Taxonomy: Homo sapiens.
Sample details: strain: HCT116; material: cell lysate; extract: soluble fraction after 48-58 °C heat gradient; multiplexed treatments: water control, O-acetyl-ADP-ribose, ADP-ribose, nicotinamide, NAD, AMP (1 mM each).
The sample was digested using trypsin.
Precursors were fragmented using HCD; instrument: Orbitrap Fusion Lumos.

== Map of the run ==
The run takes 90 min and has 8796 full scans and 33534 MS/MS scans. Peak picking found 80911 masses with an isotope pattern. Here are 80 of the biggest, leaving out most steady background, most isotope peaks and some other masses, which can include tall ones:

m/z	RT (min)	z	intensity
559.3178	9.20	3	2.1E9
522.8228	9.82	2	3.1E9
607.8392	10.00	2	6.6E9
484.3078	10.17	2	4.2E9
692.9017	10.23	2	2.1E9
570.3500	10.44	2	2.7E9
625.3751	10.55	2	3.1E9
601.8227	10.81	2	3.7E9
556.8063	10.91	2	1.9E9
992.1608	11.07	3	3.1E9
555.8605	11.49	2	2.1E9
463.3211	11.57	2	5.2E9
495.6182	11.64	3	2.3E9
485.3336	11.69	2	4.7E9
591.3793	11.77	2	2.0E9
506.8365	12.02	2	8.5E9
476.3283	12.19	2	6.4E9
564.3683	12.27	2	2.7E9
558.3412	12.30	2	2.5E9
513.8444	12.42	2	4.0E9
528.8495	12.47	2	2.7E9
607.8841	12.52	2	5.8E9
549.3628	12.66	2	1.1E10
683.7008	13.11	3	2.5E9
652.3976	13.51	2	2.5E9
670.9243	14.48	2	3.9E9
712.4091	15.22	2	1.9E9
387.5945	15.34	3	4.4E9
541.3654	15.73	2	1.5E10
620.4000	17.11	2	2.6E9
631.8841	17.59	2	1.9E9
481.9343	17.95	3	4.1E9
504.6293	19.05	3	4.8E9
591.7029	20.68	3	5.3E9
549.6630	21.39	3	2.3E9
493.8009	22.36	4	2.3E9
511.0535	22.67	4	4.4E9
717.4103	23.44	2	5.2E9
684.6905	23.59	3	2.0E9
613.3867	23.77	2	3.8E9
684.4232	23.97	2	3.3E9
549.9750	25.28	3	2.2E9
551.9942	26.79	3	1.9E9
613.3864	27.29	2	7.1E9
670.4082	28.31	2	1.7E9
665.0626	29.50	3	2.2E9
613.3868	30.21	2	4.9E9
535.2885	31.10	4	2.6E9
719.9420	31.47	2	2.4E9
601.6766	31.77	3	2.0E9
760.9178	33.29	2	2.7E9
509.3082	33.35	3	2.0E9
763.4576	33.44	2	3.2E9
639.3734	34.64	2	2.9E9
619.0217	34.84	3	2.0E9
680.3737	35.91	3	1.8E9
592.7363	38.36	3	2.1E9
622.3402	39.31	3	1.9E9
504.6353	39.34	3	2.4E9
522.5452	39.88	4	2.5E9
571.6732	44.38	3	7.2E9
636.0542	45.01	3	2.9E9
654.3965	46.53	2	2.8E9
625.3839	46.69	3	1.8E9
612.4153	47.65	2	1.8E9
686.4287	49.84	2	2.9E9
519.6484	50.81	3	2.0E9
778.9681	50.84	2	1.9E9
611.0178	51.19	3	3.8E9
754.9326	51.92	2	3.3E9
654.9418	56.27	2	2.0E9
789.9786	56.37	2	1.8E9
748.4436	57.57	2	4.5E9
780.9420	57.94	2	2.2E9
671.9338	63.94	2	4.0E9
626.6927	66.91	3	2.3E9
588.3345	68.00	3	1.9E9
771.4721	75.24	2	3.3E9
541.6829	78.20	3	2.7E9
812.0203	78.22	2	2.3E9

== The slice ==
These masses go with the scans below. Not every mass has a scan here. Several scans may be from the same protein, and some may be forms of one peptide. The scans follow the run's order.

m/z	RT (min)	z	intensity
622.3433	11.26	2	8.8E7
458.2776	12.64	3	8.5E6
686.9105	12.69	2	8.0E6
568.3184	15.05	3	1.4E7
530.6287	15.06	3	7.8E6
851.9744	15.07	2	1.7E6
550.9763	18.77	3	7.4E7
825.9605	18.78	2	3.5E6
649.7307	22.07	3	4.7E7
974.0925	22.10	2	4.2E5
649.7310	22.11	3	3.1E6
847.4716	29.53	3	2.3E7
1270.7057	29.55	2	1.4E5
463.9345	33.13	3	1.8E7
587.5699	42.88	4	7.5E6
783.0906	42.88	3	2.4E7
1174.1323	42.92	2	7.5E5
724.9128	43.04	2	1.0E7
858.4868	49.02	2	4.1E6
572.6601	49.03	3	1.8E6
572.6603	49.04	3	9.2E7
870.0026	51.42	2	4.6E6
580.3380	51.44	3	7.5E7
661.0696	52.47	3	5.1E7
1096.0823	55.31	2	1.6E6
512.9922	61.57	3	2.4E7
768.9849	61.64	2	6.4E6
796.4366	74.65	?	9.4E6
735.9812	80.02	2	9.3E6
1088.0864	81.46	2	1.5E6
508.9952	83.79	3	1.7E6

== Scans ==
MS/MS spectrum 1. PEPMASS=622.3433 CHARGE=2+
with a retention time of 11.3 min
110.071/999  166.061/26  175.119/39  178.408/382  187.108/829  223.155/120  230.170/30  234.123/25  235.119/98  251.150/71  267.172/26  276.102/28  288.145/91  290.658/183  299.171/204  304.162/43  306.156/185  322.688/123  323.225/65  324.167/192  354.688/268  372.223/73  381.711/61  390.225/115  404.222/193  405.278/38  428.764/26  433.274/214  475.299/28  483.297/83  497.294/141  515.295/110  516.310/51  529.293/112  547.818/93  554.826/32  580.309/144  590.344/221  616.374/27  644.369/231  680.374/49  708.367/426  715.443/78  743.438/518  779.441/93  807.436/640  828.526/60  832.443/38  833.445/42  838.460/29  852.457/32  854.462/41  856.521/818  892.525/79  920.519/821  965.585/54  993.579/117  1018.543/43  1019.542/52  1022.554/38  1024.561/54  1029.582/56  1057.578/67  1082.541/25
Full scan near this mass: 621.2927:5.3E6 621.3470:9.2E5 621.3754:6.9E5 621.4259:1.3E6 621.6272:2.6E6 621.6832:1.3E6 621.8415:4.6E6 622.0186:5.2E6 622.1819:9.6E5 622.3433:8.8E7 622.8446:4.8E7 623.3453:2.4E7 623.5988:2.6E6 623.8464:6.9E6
Identified fragments: 110.071 (imm. H), 187.108 (y2+), 223.155 (LH-CO internal), 235.119 (HP internal), 251.150 (LH internal), 276.102 (M[Oxidation]Q internal), 306.156 (y3-H2O+), 324.167 (y3+), 405.278 (a1+), 433.274 (b1+), 516.310 (b2-CH4SO+), 529.293 (b6++), 580.309 (b2+), 590.344 (prec-CH4SO++), 644.369 (b3-CH4SO+), 680.374 (a3+), 708.367 (b3+), 743.438 (b4-CH4SO+), 779.441 (a4+), 807.436 (b4+), 856.521 (b5-CH4SO+), 892.525 (a5+), 920.519 (b5+), 993.579 (b6-CH4SO+), 1029.582 (a6+), 1057.578 (b6+)
Interpretation: [TMTpro]-QM[Oxidation]QVLHPA
Match probability: 99%

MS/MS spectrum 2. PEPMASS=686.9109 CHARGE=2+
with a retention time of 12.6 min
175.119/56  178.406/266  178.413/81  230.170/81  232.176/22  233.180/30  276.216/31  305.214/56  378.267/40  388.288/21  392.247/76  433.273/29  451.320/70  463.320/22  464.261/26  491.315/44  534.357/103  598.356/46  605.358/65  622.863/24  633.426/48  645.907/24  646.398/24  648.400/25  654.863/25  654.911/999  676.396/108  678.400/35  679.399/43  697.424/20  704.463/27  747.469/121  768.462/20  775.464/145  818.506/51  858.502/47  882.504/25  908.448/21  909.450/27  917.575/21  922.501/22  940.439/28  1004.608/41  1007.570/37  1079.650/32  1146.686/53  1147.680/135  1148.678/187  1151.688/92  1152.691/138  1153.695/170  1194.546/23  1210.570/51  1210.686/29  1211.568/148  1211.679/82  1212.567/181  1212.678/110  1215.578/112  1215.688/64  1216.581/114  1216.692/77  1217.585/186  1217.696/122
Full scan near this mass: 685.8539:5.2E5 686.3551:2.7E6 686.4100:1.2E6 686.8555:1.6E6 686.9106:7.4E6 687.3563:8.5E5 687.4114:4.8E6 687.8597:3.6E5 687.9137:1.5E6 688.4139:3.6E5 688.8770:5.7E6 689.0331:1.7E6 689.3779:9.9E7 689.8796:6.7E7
Identified fragments: 305.214 (cleaved tag), 392.247 (b1+), 451.320 (y1+), 463.320 (a2+), 491.315 (b2+), 534.357 (y2-CH4SO+), 598.356 (y2+), 605.358 (b3+), 633.426 (y3-CH4SO+), 648.400 (a4+), 654.911 (prec-CH4SO++), 676.396 (b4+), 678.400 (prec-NH3++), 697.424 (y3+), 704.463 (y4-CH4SO+), 747.469 (a5+), 768.462 (y4+), 775.464 (b5+), 818.506 (y5-CH4SO+), 858.502 (b6-CH4SO+), 882.504 (y5+), 917.575 (y6-CH4SO+), 922.501 (b6+)
Interpretation: [TMTpro]-SVNAVM[Oxidation]K[TMTpro]
Match probability: 90%

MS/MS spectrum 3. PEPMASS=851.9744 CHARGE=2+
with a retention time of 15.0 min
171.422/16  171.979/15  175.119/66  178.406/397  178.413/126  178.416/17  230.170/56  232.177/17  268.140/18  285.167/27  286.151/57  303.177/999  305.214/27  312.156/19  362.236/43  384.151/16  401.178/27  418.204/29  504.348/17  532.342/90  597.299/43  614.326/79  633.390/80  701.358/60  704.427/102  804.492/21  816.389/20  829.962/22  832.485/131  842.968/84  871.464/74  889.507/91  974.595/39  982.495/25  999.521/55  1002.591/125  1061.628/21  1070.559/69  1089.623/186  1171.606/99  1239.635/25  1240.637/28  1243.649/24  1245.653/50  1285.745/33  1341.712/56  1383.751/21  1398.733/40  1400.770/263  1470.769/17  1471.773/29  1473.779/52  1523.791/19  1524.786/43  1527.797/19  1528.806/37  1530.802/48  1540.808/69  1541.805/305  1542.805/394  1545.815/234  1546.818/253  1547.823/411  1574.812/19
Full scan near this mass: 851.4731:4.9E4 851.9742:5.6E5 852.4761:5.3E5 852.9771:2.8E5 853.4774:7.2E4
Identified fragments: 175.119 (y1+), 285.167 (y2-H2O+), 286.151 (y2-NH3+), 303.177 (y2+), 305.214 (cleaved tag), 312.156 (PVD internal), 362.236 (b1+), 401.178 (y3-NH3+), 418.204 (y3+), 504.348 (a2+), 532.342 (b2+), 597.299 (y5-NH3+), 614.326 (y5+), 633.390 (b3+), 701.358 (y6+), 704.427 (b4+), 804.492 (a5+), 832.485 (b5+), 842.968 (prec-H2O++), 871.464 (y8+), 889.507 (b6+), 974.595 (a7+), 982.495 (y9-NH3+), 999.521 (y9+), 1002.591 (b7+), 1061.628 (a8+), 1070.559 (y10+), 1089.623 (b8+), 1171.606 (y11+), 1285.745 (b10+), 1341.712 (y12+), 1383.751 (b11-NH3+), 1400.770 (b11+)
Interpretation: [TMTpro]-GK[Acetyl]TAQGLSPVDQR
Match probability: 90%

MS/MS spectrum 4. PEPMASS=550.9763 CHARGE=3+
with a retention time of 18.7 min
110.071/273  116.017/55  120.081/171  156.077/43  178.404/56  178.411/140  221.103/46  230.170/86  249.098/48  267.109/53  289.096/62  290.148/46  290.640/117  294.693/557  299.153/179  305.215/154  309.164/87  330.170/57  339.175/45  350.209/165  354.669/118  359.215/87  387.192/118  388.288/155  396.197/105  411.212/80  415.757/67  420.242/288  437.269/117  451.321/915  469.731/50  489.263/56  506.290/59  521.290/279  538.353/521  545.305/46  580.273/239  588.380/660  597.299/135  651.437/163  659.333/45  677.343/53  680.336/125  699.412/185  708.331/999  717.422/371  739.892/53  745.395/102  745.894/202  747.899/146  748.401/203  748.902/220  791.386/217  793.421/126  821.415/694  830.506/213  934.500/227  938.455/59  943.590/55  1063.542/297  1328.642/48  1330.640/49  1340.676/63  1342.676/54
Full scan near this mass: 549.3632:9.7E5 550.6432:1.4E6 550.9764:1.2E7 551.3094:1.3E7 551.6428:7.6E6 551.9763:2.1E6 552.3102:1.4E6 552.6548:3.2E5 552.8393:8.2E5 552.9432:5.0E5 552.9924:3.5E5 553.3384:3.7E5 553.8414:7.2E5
Identified fragments: 110.071 (imm. H), 249.098 (EH-H2O internal), 267.109 (EH internal), 289.096 (C[Carbamidomethyl]Q internal), 294.693 (y2++), 305.215 (cleaved tag), 350.209 (y3-H2O++), 359.215 (y3++), 415.757 (y4++), 420.242 (b1+), 451.321 (y1+), 545.305 (prec-NH3+++), 580.273 (b2+), 588.380 (y2+), 680.336 (a3+), 699.412 (y3-H2O+), 708.331 (b3+), 717.422 (y3+), 793.421 (a4+), 821.415 (b4+), 830.506 (y4+), 934.500 (b5+), 943.590 (y5+), 1063.542 (b6+)
Interpretation: [TMTpro]-DC[Carbamidomethyl]QLLEHK[TMTpro]
Match probability: 99%

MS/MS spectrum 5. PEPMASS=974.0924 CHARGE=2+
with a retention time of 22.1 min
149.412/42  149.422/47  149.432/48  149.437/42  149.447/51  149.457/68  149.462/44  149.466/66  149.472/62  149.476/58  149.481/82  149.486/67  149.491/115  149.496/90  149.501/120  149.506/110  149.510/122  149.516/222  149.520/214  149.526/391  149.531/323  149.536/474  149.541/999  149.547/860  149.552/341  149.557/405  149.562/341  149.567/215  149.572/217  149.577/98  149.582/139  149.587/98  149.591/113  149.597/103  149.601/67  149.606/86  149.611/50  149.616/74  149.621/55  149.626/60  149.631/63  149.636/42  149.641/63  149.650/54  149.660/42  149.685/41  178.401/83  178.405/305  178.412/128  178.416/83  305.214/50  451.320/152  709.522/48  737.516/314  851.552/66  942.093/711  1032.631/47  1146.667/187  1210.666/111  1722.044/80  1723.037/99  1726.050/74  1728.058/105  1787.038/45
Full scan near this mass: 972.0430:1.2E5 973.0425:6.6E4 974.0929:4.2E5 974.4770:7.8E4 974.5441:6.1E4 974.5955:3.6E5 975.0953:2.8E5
Identified fragments: 305.214 (cleaved tag), 451.320 (y1+), 709.522 (a1+), 737.516 (b1+), 851.552 (y5+), 942.093 (prec-CH4SO++), 1032.631 (b4-CH4SO+), 1146.667 (y8-CH4SO+), 1210.666 (y8+)
Interpretation: [TMTpro]-K[TMTpro]PM[Oxidation]DLSTVK[TMTpro]
Match probability: 90%

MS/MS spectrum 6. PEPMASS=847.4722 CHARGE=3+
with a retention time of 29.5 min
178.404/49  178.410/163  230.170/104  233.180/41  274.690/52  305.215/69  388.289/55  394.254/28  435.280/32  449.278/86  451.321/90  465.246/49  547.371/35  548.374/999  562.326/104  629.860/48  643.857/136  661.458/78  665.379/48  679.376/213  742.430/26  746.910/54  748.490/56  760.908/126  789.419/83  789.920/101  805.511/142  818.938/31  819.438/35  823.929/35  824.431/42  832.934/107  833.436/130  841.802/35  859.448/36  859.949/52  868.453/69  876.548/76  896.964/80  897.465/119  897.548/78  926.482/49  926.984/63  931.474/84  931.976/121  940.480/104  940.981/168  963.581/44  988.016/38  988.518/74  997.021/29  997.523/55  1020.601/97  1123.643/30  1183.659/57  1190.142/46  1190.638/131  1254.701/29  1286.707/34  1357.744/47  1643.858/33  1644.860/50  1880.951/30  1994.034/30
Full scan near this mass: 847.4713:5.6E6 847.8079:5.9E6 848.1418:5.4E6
Identified fragments: 274.690 (y2++), 305.215 (cleaved tag), 394.254 (y5-H2O++), 449.278 (b2++), 451.321 (y1+), 465.246 (b1+), 548.374 (y2+), 562.326 (b4++), 643.857 (b5++), 661.458 (y3+), 679.376 (b6++), 748.490 (y4+), 760.908 (b7++), 789.419 (b8++), 789.920 (b8++ iso1), 805.511 (y5+), 823.929 (b9-H2O++), 824.431 (b9-H2O++ iso1), 832.934 (b9++), 833.436 (b9++ iso1), 841.802 (prec-NH3+++), 859.448 (b10-H2O++), 859.949 (b10-H2O++ iso1), 868.453 (b10++), 876.548 (y6+), 896.964 (b11++), 897.465 (b11++ iso1), 897.548 (b2+), 931.474 (b12-H2O++), 931.976 (b12-H2O++ iso1), 940.480 (b12++), 940.981 (b12++ iso1), 963.581 (y7+), 988.016 (b13-H2O++), 988.518 (b13-NH3++), 997.021 (b13++), 997.523 (b13++ iso1), 1020.601 (y8+), 1123.643 (b4+), 1183.659 (y9+), 1254.701 (y10+), 1286.707 (b5+), 1357.744 (b6+), 1643.858 (y13+), 1644.860 (y13+ iso1)
Interpretation: [TMTpro]-C[Carbamidomethyl]K[TMTpro]PEYAYGSAGSLPK[TMTpro]
Match probability: 99%

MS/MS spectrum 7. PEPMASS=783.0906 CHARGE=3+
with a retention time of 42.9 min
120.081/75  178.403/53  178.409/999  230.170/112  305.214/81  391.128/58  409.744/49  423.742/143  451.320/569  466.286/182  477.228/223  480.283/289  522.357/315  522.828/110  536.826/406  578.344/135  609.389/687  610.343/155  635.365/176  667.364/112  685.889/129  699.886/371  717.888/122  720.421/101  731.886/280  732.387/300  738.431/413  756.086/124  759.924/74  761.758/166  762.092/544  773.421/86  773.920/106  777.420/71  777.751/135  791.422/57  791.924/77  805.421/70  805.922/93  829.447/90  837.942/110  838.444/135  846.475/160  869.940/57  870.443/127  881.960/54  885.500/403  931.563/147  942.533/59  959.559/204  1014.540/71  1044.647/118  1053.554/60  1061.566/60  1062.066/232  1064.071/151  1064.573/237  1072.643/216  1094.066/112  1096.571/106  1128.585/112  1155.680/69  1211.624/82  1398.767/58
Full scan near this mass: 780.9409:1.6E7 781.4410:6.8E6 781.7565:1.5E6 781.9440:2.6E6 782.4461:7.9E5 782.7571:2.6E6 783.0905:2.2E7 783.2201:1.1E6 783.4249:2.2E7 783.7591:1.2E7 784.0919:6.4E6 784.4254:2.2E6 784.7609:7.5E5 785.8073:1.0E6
Identified fragments: 120.081 (imm. F), 305.214 (cleaved tag), 391.128 (M[Oxidation]NE internal), 423.742 (b5++), 451.320 (y1+), 480.283 (b6++), 522.357 (y2+), 536.826 (b7++), 609.389 (y3+), 610.343 (b8++), 667.364 (b9++), 720.421 (y4-H2O+), 731.886 (b10++), 732.387 (b10++ iso1), 738.431 (y4+), 761.758 (prec-CH4SO+++), 777.420 (prec-NH3+++), 777.751 (prec-NH3+++ iso1), 805.421 (b11++), 805.922 (b11++ iso1), 829.447 (b5-NH3+), 846.475 (b5+), 869.940 (b12++), 885.500 (y5+), 931.563 (a6+), 942.533 (b6-NH3+), 959.559 (b6+), 1014.540 (y6+), 1044.647 (a7+), 1072.643 (b7+), 1128.585 (y7+), 1155.680 (b8-CH4SO+), 1211.624 (y8-CH4SO+), 1398.767 (b10-CH4SO+)
Interpretation: [TMTpro]-RGEAQLLM[Oxidation]NEFESAK[TMTpro]
Match probability: 99%

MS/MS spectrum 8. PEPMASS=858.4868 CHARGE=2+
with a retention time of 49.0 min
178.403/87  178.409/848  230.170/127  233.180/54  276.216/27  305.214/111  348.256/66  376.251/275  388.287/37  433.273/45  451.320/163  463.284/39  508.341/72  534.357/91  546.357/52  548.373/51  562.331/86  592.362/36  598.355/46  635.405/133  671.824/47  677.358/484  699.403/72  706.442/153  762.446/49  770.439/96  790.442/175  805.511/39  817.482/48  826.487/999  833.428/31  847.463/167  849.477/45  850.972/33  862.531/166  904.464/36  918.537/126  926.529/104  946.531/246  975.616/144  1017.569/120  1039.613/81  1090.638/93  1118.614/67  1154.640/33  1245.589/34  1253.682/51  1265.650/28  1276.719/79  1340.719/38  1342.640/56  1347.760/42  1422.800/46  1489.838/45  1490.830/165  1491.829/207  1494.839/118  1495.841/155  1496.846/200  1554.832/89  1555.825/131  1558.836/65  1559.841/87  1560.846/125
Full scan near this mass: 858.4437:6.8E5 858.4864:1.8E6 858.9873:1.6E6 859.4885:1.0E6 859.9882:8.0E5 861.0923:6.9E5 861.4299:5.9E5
Identified fragments: 305.214 (cleaved tag), 348.256 (a1+), 376.251 (b1+), 451.320 (y1+), 534.357 (y2-CH4SO+), 562.331 (b2+), 598.355 (y2+), 635.405 (y3-CH4SO+), 677.358 (b3+), 699.403 (y3+), 706.442 (y4-CH4SO+), 762.446 (a4+), 770.439 (y4+), 790.442 (b4+), 805.511 (y5-CH4SO+), 826.487 (prec-CH4SO++), 847.463 (b5+), 849.477 (prec-H2O++), 862.531 (y6-CH4SO+), 918.537 (a6+), 926.529 (y6+), 946.531 (b6+), 975.616 (y7-CH4SO+), 1017.569 (b7+), 1039.613 (y7+), 1090.638 (y8-CH4SO+), 1118.614 (b8+), 1154.640 (y8+), 1265.650 (b9+), 1276.719 (y9-CH4SO+), 1340.719 (y9+)
Interpretation: [TMTpro]-AWDIGVATM[Oxidation]K[TMTpro]
Match probability: 99%

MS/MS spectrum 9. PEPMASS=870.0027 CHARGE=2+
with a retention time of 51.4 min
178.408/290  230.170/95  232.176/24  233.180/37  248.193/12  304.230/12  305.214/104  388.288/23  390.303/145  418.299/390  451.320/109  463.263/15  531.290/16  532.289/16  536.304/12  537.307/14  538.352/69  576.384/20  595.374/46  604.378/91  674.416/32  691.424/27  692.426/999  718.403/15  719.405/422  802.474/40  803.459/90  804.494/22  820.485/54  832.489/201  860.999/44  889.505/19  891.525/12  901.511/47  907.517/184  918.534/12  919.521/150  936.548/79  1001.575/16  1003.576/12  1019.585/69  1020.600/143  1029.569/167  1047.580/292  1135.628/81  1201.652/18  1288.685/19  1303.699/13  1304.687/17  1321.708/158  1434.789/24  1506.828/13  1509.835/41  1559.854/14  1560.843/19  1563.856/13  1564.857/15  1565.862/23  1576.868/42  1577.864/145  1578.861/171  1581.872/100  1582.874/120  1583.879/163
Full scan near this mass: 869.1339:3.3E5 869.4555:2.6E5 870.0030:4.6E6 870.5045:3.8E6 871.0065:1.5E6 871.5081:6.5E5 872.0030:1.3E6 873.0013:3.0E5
Identified fragments: 305.214 (cleaved tag), 390.303 (a1+), 418.299 (b1+), 451.320 (y1+), 538.352 (y2+), 576.384 (a2+), 595.374 (y3+), 604.378 (b2+), 674.416 (y4-H2O+), 692.426 (y4+), 719.405 (b3+), 802.474 (y5-H2O+), 803.459 (y5-NH3+), 804.494 (a4+), 820.485 (y5+), 832.489 (b4+), 860.999 (prec-H2O++), 889.505 (y6-H2O+), 891.525 (a5+), 901.511 (b5-H2O+), 907.517 (y6+), 919.521 (b5+), 1003.576 (y7-NH3+), 1019.585 (a6+), 1020.600 (y7+), 1029.569 (b6-H2O+), 1047.580 (b6+), 1135.628 (y8+), 1201.652 (b8+), 1288.685 (b9+), 1303.699 (y9-H2O+), 1304.687 (y9-NH3+), 1321.708 (y9+)
Interpretation: [TMTpro]-IWDISQPGSK[TMTpro]
Match probability: 99%

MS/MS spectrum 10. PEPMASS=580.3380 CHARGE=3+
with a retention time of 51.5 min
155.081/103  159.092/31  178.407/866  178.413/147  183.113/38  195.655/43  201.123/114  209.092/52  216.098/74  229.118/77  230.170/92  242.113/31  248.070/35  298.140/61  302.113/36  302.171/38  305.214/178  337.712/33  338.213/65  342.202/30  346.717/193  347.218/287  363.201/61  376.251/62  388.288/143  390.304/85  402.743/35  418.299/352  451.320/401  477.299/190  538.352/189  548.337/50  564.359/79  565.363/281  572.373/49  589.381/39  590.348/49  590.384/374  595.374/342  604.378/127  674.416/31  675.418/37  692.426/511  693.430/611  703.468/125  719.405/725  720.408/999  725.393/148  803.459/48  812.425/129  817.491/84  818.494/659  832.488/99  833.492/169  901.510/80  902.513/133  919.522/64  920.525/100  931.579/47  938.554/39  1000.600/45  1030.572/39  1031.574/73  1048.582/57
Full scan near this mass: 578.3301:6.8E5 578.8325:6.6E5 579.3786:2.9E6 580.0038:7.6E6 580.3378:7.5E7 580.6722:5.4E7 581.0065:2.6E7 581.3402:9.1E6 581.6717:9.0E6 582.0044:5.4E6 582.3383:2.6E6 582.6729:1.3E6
Same neutral mass as scan 9, at another charge and at about the same time. Recurring here: that scan's b2+, b3+, b4+, b5+, y1+, y2+, y3+ and y4+.
Identified fragments: 159.092 (imm. W), 242.113 (PGS internal), 305.214 (cleaved tag), 337.712 (y4-H2O++), 346.717 (y4++), 390.304 (a1+), 418.299 (b1+), 451.320 (y1+), 538.352 (y2+), 595.374 (y3+), 604.378 (b2+), 674.416 (y4-H2O+), 692.426 (y4+), 719.405 (b3+), 803.459 (y5-NH3+), 832.488 (b4+), 901.510 (b5-H2O+), 919.522 (b5+)
Interpretation: [TMTpro]-IWDISQPGSK[TMTpro]
Match probability: 99%

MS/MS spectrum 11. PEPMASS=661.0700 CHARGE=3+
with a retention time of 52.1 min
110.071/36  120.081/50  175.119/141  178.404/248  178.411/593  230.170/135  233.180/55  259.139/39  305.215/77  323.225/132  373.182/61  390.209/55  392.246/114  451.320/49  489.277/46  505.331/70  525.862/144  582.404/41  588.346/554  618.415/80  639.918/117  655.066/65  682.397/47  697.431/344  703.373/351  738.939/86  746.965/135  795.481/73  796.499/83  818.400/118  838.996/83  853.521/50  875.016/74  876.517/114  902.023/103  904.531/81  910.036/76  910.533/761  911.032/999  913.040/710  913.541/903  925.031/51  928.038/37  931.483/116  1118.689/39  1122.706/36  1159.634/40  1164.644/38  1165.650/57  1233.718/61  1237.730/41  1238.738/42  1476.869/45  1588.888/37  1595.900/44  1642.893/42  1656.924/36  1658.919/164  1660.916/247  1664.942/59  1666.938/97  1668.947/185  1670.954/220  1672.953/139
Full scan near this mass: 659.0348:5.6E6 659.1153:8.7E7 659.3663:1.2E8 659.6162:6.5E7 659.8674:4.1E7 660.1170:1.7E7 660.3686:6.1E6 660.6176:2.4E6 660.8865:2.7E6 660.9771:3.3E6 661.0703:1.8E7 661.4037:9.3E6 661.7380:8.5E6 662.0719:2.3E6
Identified fragments: 175.119 (y1+), 259.139 (y2-NH3+), 305.215 (cleaved tag), 373.182 (y3-NH3+), 390.209 (y3+), 392.246 (b1+), 489.277 (y4+), 505.331 (b2+), 525.862 (b4++), 582.404 (b5++), 588.346 (y5+), 618.415 (b3+), 639.918 (b6++), 655.066 (prec-H2O+++), 682.397 (y9++), 697.431 (b7++), 703.373 (y6+), 738.939 (y10++), 746.965 (b8++), 795.481 (y11++), 796.499 (b9++), 818.400 (y7+), 853.521 (b10++), 931.483 (y8+), 1476.869 (y10+)
Interpretation: [TMTpro]-SILK[TMTpro]IDDVVNTR
Match probability: 99%

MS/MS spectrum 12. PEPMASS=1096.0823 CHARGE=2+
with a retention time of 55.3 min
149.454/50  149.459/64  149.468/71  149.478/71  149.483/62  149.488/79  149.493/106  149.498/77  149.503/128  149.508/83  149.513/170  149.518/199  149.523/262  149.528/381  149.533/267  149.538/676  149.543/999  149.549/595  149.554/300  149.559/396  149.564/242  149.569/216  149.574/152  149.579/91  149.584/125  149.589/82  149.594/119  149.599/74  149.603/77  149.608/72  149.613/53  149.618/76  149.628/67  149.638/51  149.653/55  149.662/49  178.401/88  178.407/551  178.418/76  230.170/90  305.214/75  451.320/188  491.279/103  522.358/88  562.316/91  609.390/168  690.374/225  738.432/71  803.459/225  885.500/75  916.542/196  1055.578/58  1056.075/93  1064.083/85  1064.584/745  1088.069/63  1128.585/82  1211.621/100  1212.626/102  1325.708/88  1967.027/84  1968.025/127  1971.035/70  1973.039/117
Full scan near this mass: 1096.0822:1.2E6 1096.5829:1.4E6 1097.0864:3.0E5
Compared with scan 7, the neutral mass is about 156.10 Da lighter. Shared peaks include that scan's y1+, y2+, y3+, y4+, y5+ and y7+. Moved by the same mass: scan 7's b5+ to 690.374 (b4+ here), b6+ to 803.459 (b5+ here), b7+ to 916.542 (b6+ here).
Identified fragments: 305.214 (cleaved tag), 451.320 (y1+), 491.279 (b2+), 522.358 (y2+), 562.316 (b3+), 609.390 (y3+), 690.374 (b4+), 738.432 (y4+), 803.459 (b5+), 885.500 (y5+), 916.542 (b6+), 1064.083 (prec-CH4SO++), 1128.585 (y7+), 1211.621 (y8-CH4SO+), 1212.626 (y8-CH4SO+ iso1)
Interpretation: [TMTpro]-GEAQLLM[Oxidation]NEFESAK[TMTpro]
Match probability: 90%

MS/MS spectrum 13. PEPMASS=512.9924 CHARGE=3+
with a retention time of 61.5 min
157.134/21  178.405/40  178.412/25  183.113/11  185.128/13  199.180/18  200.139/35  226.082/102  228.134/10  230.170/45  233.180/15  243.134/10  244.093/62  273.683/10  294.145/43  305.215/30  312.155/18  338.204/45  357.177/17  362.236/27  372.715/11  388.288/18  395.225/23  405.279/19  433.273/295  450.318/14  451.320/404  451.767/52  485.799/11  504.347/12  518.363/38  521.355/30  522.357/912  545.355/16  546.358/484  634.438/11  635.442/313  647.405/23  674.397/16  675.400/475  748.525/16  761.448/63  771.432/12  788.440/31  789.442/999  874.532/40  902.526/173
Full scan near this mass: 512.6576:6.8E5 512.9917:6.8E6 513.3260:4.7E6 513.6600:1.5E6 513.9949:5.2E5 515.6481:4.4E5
Identified fragments: 157.134 (AI-CO internal), 185.128 (AI internal), 200.139 (NL-CO internal), 226.082 (EN-H2O internal), 228.134 (NL internal), 243.134 (IE internal), 244.093 (EN internal), 305.215 (cleaved tag), 357.177 (IEN internal), 362.236 (b1+), 405.279 (a2+), 433.273 (b2+), 451.320 (y1+), 504.347 (y2-H2O+), 518.363 (a3+), 522.357 (y2+), 546.358 (b3+), 635.442 (y3+), 647.405 (a4+), 675.400 (b4+), 748.525 (y4+), 761.448 (a5+), 771.432 (b5-H2O+), 789.442 (b5+), 874.532 (a6+), 902.526 (b6+)
Interpretation: [TMTpro]-GAIENLLAK[TMTpro]
Match probability: 99%

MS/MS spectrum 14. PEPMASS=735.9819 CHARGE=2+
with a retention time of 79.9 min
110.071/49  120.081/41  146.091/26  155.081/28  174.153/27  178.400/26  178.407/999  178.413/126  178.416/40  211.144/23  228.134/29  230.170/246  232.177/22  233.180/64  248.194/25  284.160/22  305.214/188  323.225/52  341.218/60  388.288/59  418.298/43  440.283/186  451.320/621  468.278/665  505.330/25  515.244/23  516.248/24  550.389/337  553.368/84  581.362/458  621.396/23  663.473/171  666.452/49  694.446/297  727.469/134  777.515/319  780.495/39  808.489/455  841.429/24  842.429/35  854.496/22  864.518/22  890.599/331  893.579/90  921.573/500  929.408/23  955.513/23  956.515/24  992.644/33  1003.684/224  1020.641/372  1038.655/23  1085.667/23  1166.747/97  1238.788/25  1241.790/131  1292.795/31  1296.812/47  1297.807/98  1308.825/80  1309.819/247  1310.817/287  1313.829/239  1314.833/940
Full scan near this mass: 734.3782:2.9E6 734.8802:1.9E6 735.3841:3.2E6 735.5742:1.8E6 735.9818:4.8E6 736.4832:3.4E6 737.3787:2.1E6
Identified fragments: 228.134 (LN internal), 305.214 (cleaved tag), 341.218 (ILN internal), 440.283 (a1+), 451.320 (y1+), 468.278 (b1+), 550.389 (y2+), 553.368 (a2+), 581.362 (b2+), 663.473 (y3+), 666.452 (a3+), 694.446 (b3+), 727.469 (prec-NH3++), 777.515 (y4+), 780.495 (a4+), 808.489 (b4+), 890.599 (y5+), 893.579 (a5+), 921.573 (b5+), 992.644 (a6+), 1003.684 (y6+), 1020.641 (b6+)
Interpretation: [TMTpro]-YILNLVK[TMTpro]
Match probability: 99%

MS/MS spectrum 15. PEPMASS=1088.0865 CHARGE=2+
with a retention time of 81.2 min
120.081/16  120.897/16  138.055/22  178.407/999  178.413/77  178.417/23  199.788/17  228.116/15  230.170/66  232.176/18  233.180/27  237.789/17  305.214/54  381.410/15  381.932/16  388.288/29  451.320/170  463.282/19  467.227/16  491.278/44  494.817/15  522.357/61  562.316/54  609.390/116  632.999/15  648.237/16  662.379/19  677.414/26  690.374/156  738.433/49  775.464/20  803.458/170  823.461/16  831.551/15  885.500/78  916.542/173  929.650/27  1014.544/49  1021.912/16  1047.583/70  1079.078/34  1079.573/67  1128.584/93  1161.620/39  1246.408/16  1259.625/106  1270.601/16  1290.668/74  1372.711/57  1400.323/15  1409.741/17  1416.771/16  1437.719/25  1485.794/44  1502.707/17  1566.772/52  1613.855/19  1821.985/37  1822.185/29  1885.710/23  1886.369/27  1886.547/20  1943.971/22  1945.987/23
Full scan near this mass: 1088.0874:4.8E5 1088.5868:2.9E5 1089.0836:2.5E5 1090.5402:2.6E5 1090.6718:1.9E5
Compared with scan 12, this peptide measures about 15.99 Da lighter. Recurring here: that scan's b5+, b6+, y1+, y2+, y3+, y4+, y5+ and y7+.
Identified fragments: 120.081 (imm. F), 305.214 (cleaved tag), 451.320 (y1+), 463.282 (a2+), 491.278 (b2+), 522.357 (y2+), 562.316 (b3+), 609.390 (y3+), 662.379 (a4+), 690.374 (b4+), 738.433 (y4+), 775.464 (a5+), 803.458 (b5+), 885.500 (y5+), 916.542 (b6+), 1014.544 (y6+), 1047.583 (b7+), 1079.078 (prec-H2O++), 1079.573 (prec-NH3++), 1128.584 (y7+), 1161.620 (b8+), 1259.625 (y8+), 1290.668 (b9+), 1372.711 (y9+), 1485.794 (y10+), 1566.772 (b11+), 1613.855 (y11+)
Interpretation: [TMTpro]-GEAQLLMNEFESAK[TMTpro]
Match probability: 99%

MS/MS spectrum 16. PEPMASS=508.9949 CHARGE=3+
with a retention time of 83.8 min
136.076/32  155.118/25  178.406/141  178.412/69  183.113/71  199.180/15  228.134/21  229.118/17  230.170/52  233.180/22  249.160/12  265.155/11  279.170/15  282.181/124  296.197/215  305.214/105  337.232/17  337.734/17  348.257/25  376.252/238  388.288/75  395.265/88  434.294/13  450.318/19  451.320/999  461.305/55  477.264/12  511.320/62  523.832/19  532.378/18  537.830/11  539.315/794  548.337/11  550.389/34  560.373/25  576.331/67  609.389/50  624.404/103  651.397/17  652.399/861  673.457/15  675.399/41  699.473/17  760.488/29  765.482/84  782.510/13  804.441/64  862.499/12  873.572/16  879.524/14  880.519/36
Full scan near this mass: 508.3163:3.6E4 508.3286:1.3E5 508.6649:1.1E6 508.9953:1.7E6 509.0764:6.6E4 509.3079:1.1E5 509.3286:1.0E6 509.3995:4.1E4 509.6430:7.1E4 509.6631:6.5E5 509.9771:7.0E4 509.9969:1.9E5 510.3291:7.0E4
Against scan 14, the neutral mass is about 54.01 Da heavier. Recurring here: scan 14's y1+ and y2+. Shifted by that mass: scan 14's b4+ to 862.499 (b5+ here).
Identified fragments: 136.076 (imm. Y), 305.214 (cleaved tag), 348.257 (a1+), 376.252 (b1+), 434.294 (y1-NH3+), 451.320 (y1+), 511.320 (a2+), 532.378 (y2-H2O+), 539.315 (b2+), 550.389 (y2+), 624.404 (a3+), 652.399 (b3+), 760.488 (y4+), 765.482 (b4+), 862.499 (b5+), 873.572 (y5+)
Interpretation: [TMTpro]-AYILN[Ammonia-loss]LVK[TMTpro]
Match probability: 70%
Other possibilities: anything else (prob. 30%)

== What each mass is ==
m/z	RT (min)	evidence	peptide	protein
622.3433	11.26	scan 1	[TMTpro]-QM[Oxidation]QVLHPA	CCT4
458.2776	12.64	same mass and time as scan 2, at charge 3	[TMTpro]-SVNAVM[Oxidation]K[TMTpro]	CCT4
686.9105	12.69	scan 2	[TMTpro]-SVNAVM[Oxidation]K[TMTpro]	CCT4
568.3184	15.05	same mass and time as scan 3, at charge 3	[TMTpro]-GK[Acetyl]TAQGLSPVDQR	TRIM33
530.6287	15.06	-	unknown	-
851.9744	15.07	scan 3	[TMTpro]-GK[Acetyl]TAQGLSPVDQR	TRIM33
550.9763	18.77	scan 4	[TMTpro]-DC[Carbamidomethyl]QLLEHK[TMTpro]	TRIM33 (or a close relative)
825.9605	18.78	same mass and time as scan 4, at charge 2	[TMTpro]-DC[Carbamidomethyl]QLLEHK[TMTpro]	TRIM33 (or a close relative)
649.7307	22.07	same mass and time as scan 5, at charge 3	[TMTpro]-K[TMTpro]PM[Oxidation]DLSTVK[TMTpro]	TRIM33
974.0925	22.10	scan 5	[TMTpro]-K[TMTpro]PM[Oxidation]DLSTVK[TMTpro]	TRIM33
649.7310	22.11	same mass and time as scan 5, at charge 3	[TMTpro]-K[TMTpro]PM[Oxidation]DLSTVK[TMTpro]	TRIM33
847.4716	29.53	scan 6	[TMTpro]-C[Carbamidomethyl]K[TMTpro]PEYAYGSAGSLPK[TMTpro]	FKBP5
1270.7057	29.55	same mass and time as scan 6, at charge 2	[TMTpro]-C[Carbamidomethyl]K[TMTpro]PEYAYGSAGSLPK[TMTpro]	FKBP5
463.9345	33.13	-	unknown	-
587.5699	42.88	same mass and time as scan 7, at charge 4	[TMTpro]-RGEAQLLM[Oxidation]NEFESAK[TMTpro]	FKBP5
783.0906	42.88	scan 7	[TMTpro]-RGEAQLLM[Oxidation]NEFESAK[TMTpro]	FKBP5
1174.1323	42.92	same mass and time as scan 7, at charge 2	[TMTpro]-RGEAQLLM[Oxidation]NEFESAK[TMTpro]	FKBP5
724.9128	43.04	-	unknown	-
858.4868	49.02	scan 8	[TMTpro]-AWDIGVATM[Oxidation]K[TMTpro]	FKBP5
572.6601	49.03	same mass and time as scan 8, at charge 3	[TMTpro]-AWDIGVATM[Oxidation]K[TMTpro]	FKBP5
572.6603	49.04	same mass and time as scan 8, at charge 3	[TMTpro]-AWDIGVATM[Oxidation]K[TMTpro]	FKBP5
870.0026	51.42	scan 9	[TMTpro]-IWDISQPGSK[TMTpro]	TLE3
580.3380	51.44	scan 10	[TMTpro]-IWDISQPGSK[TMTpro]	TLE3
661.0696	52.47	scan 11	[TMTpro]-SILK[TMTpro]IDDVVNTR	CCT4
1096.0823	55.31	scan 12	[TMTpro]-GEAQLLM[Oxidation]NEFESAK[TMTpro]	FKBP5
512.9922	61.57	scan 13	[TMTpro]-GAIENLLAK[TMTpro]	TRIM33
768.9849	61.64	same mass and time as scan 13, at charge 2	[TMTpro]-GAIENLLAK[TMTpro]	TRIM33
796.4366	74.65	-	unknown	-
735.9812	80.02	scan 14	[TMTpro]-YILNLVK[TMTpro]	CCT4
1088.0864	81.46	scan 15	[TMTpro]-GEAQLLMNEFESAK[TMTpro]	FKBP5
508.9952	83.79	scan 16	[TMTpro]-AYILN[Ammonia-loss]LVK[TMTpro] (uncertain)	CCT4, if the peptide is right

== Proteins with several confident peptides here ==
- Scans 1, 2, 11 and 14: 4 peptides of T-complex protein 1 subunit delta (CCT4, P50991). These scans cover residues 80-87, 187-193, 282-288 and 528-539 of its 539 residues. Scan 16 may belong here too.
- Scans 3, 4, 5 and 13: 4 peptides of E3 ubiquitin-protein ligase TRIM33 (TRIM33, Q9UPN9). These scans cover residues 298-305, 321-329, 952-964 and 999-1007 of its 1127 residues. 1 of the peptides could also come from a close relative.
- Scans 6, 7, 8, 12 and 15: 4 peptides of Peptidyl-prolyl cis-trans isomerase FKBP5 (FKBP5, Q13451). These scans cover residues 89-98, 107-121 and 357-371 of its 457 residues.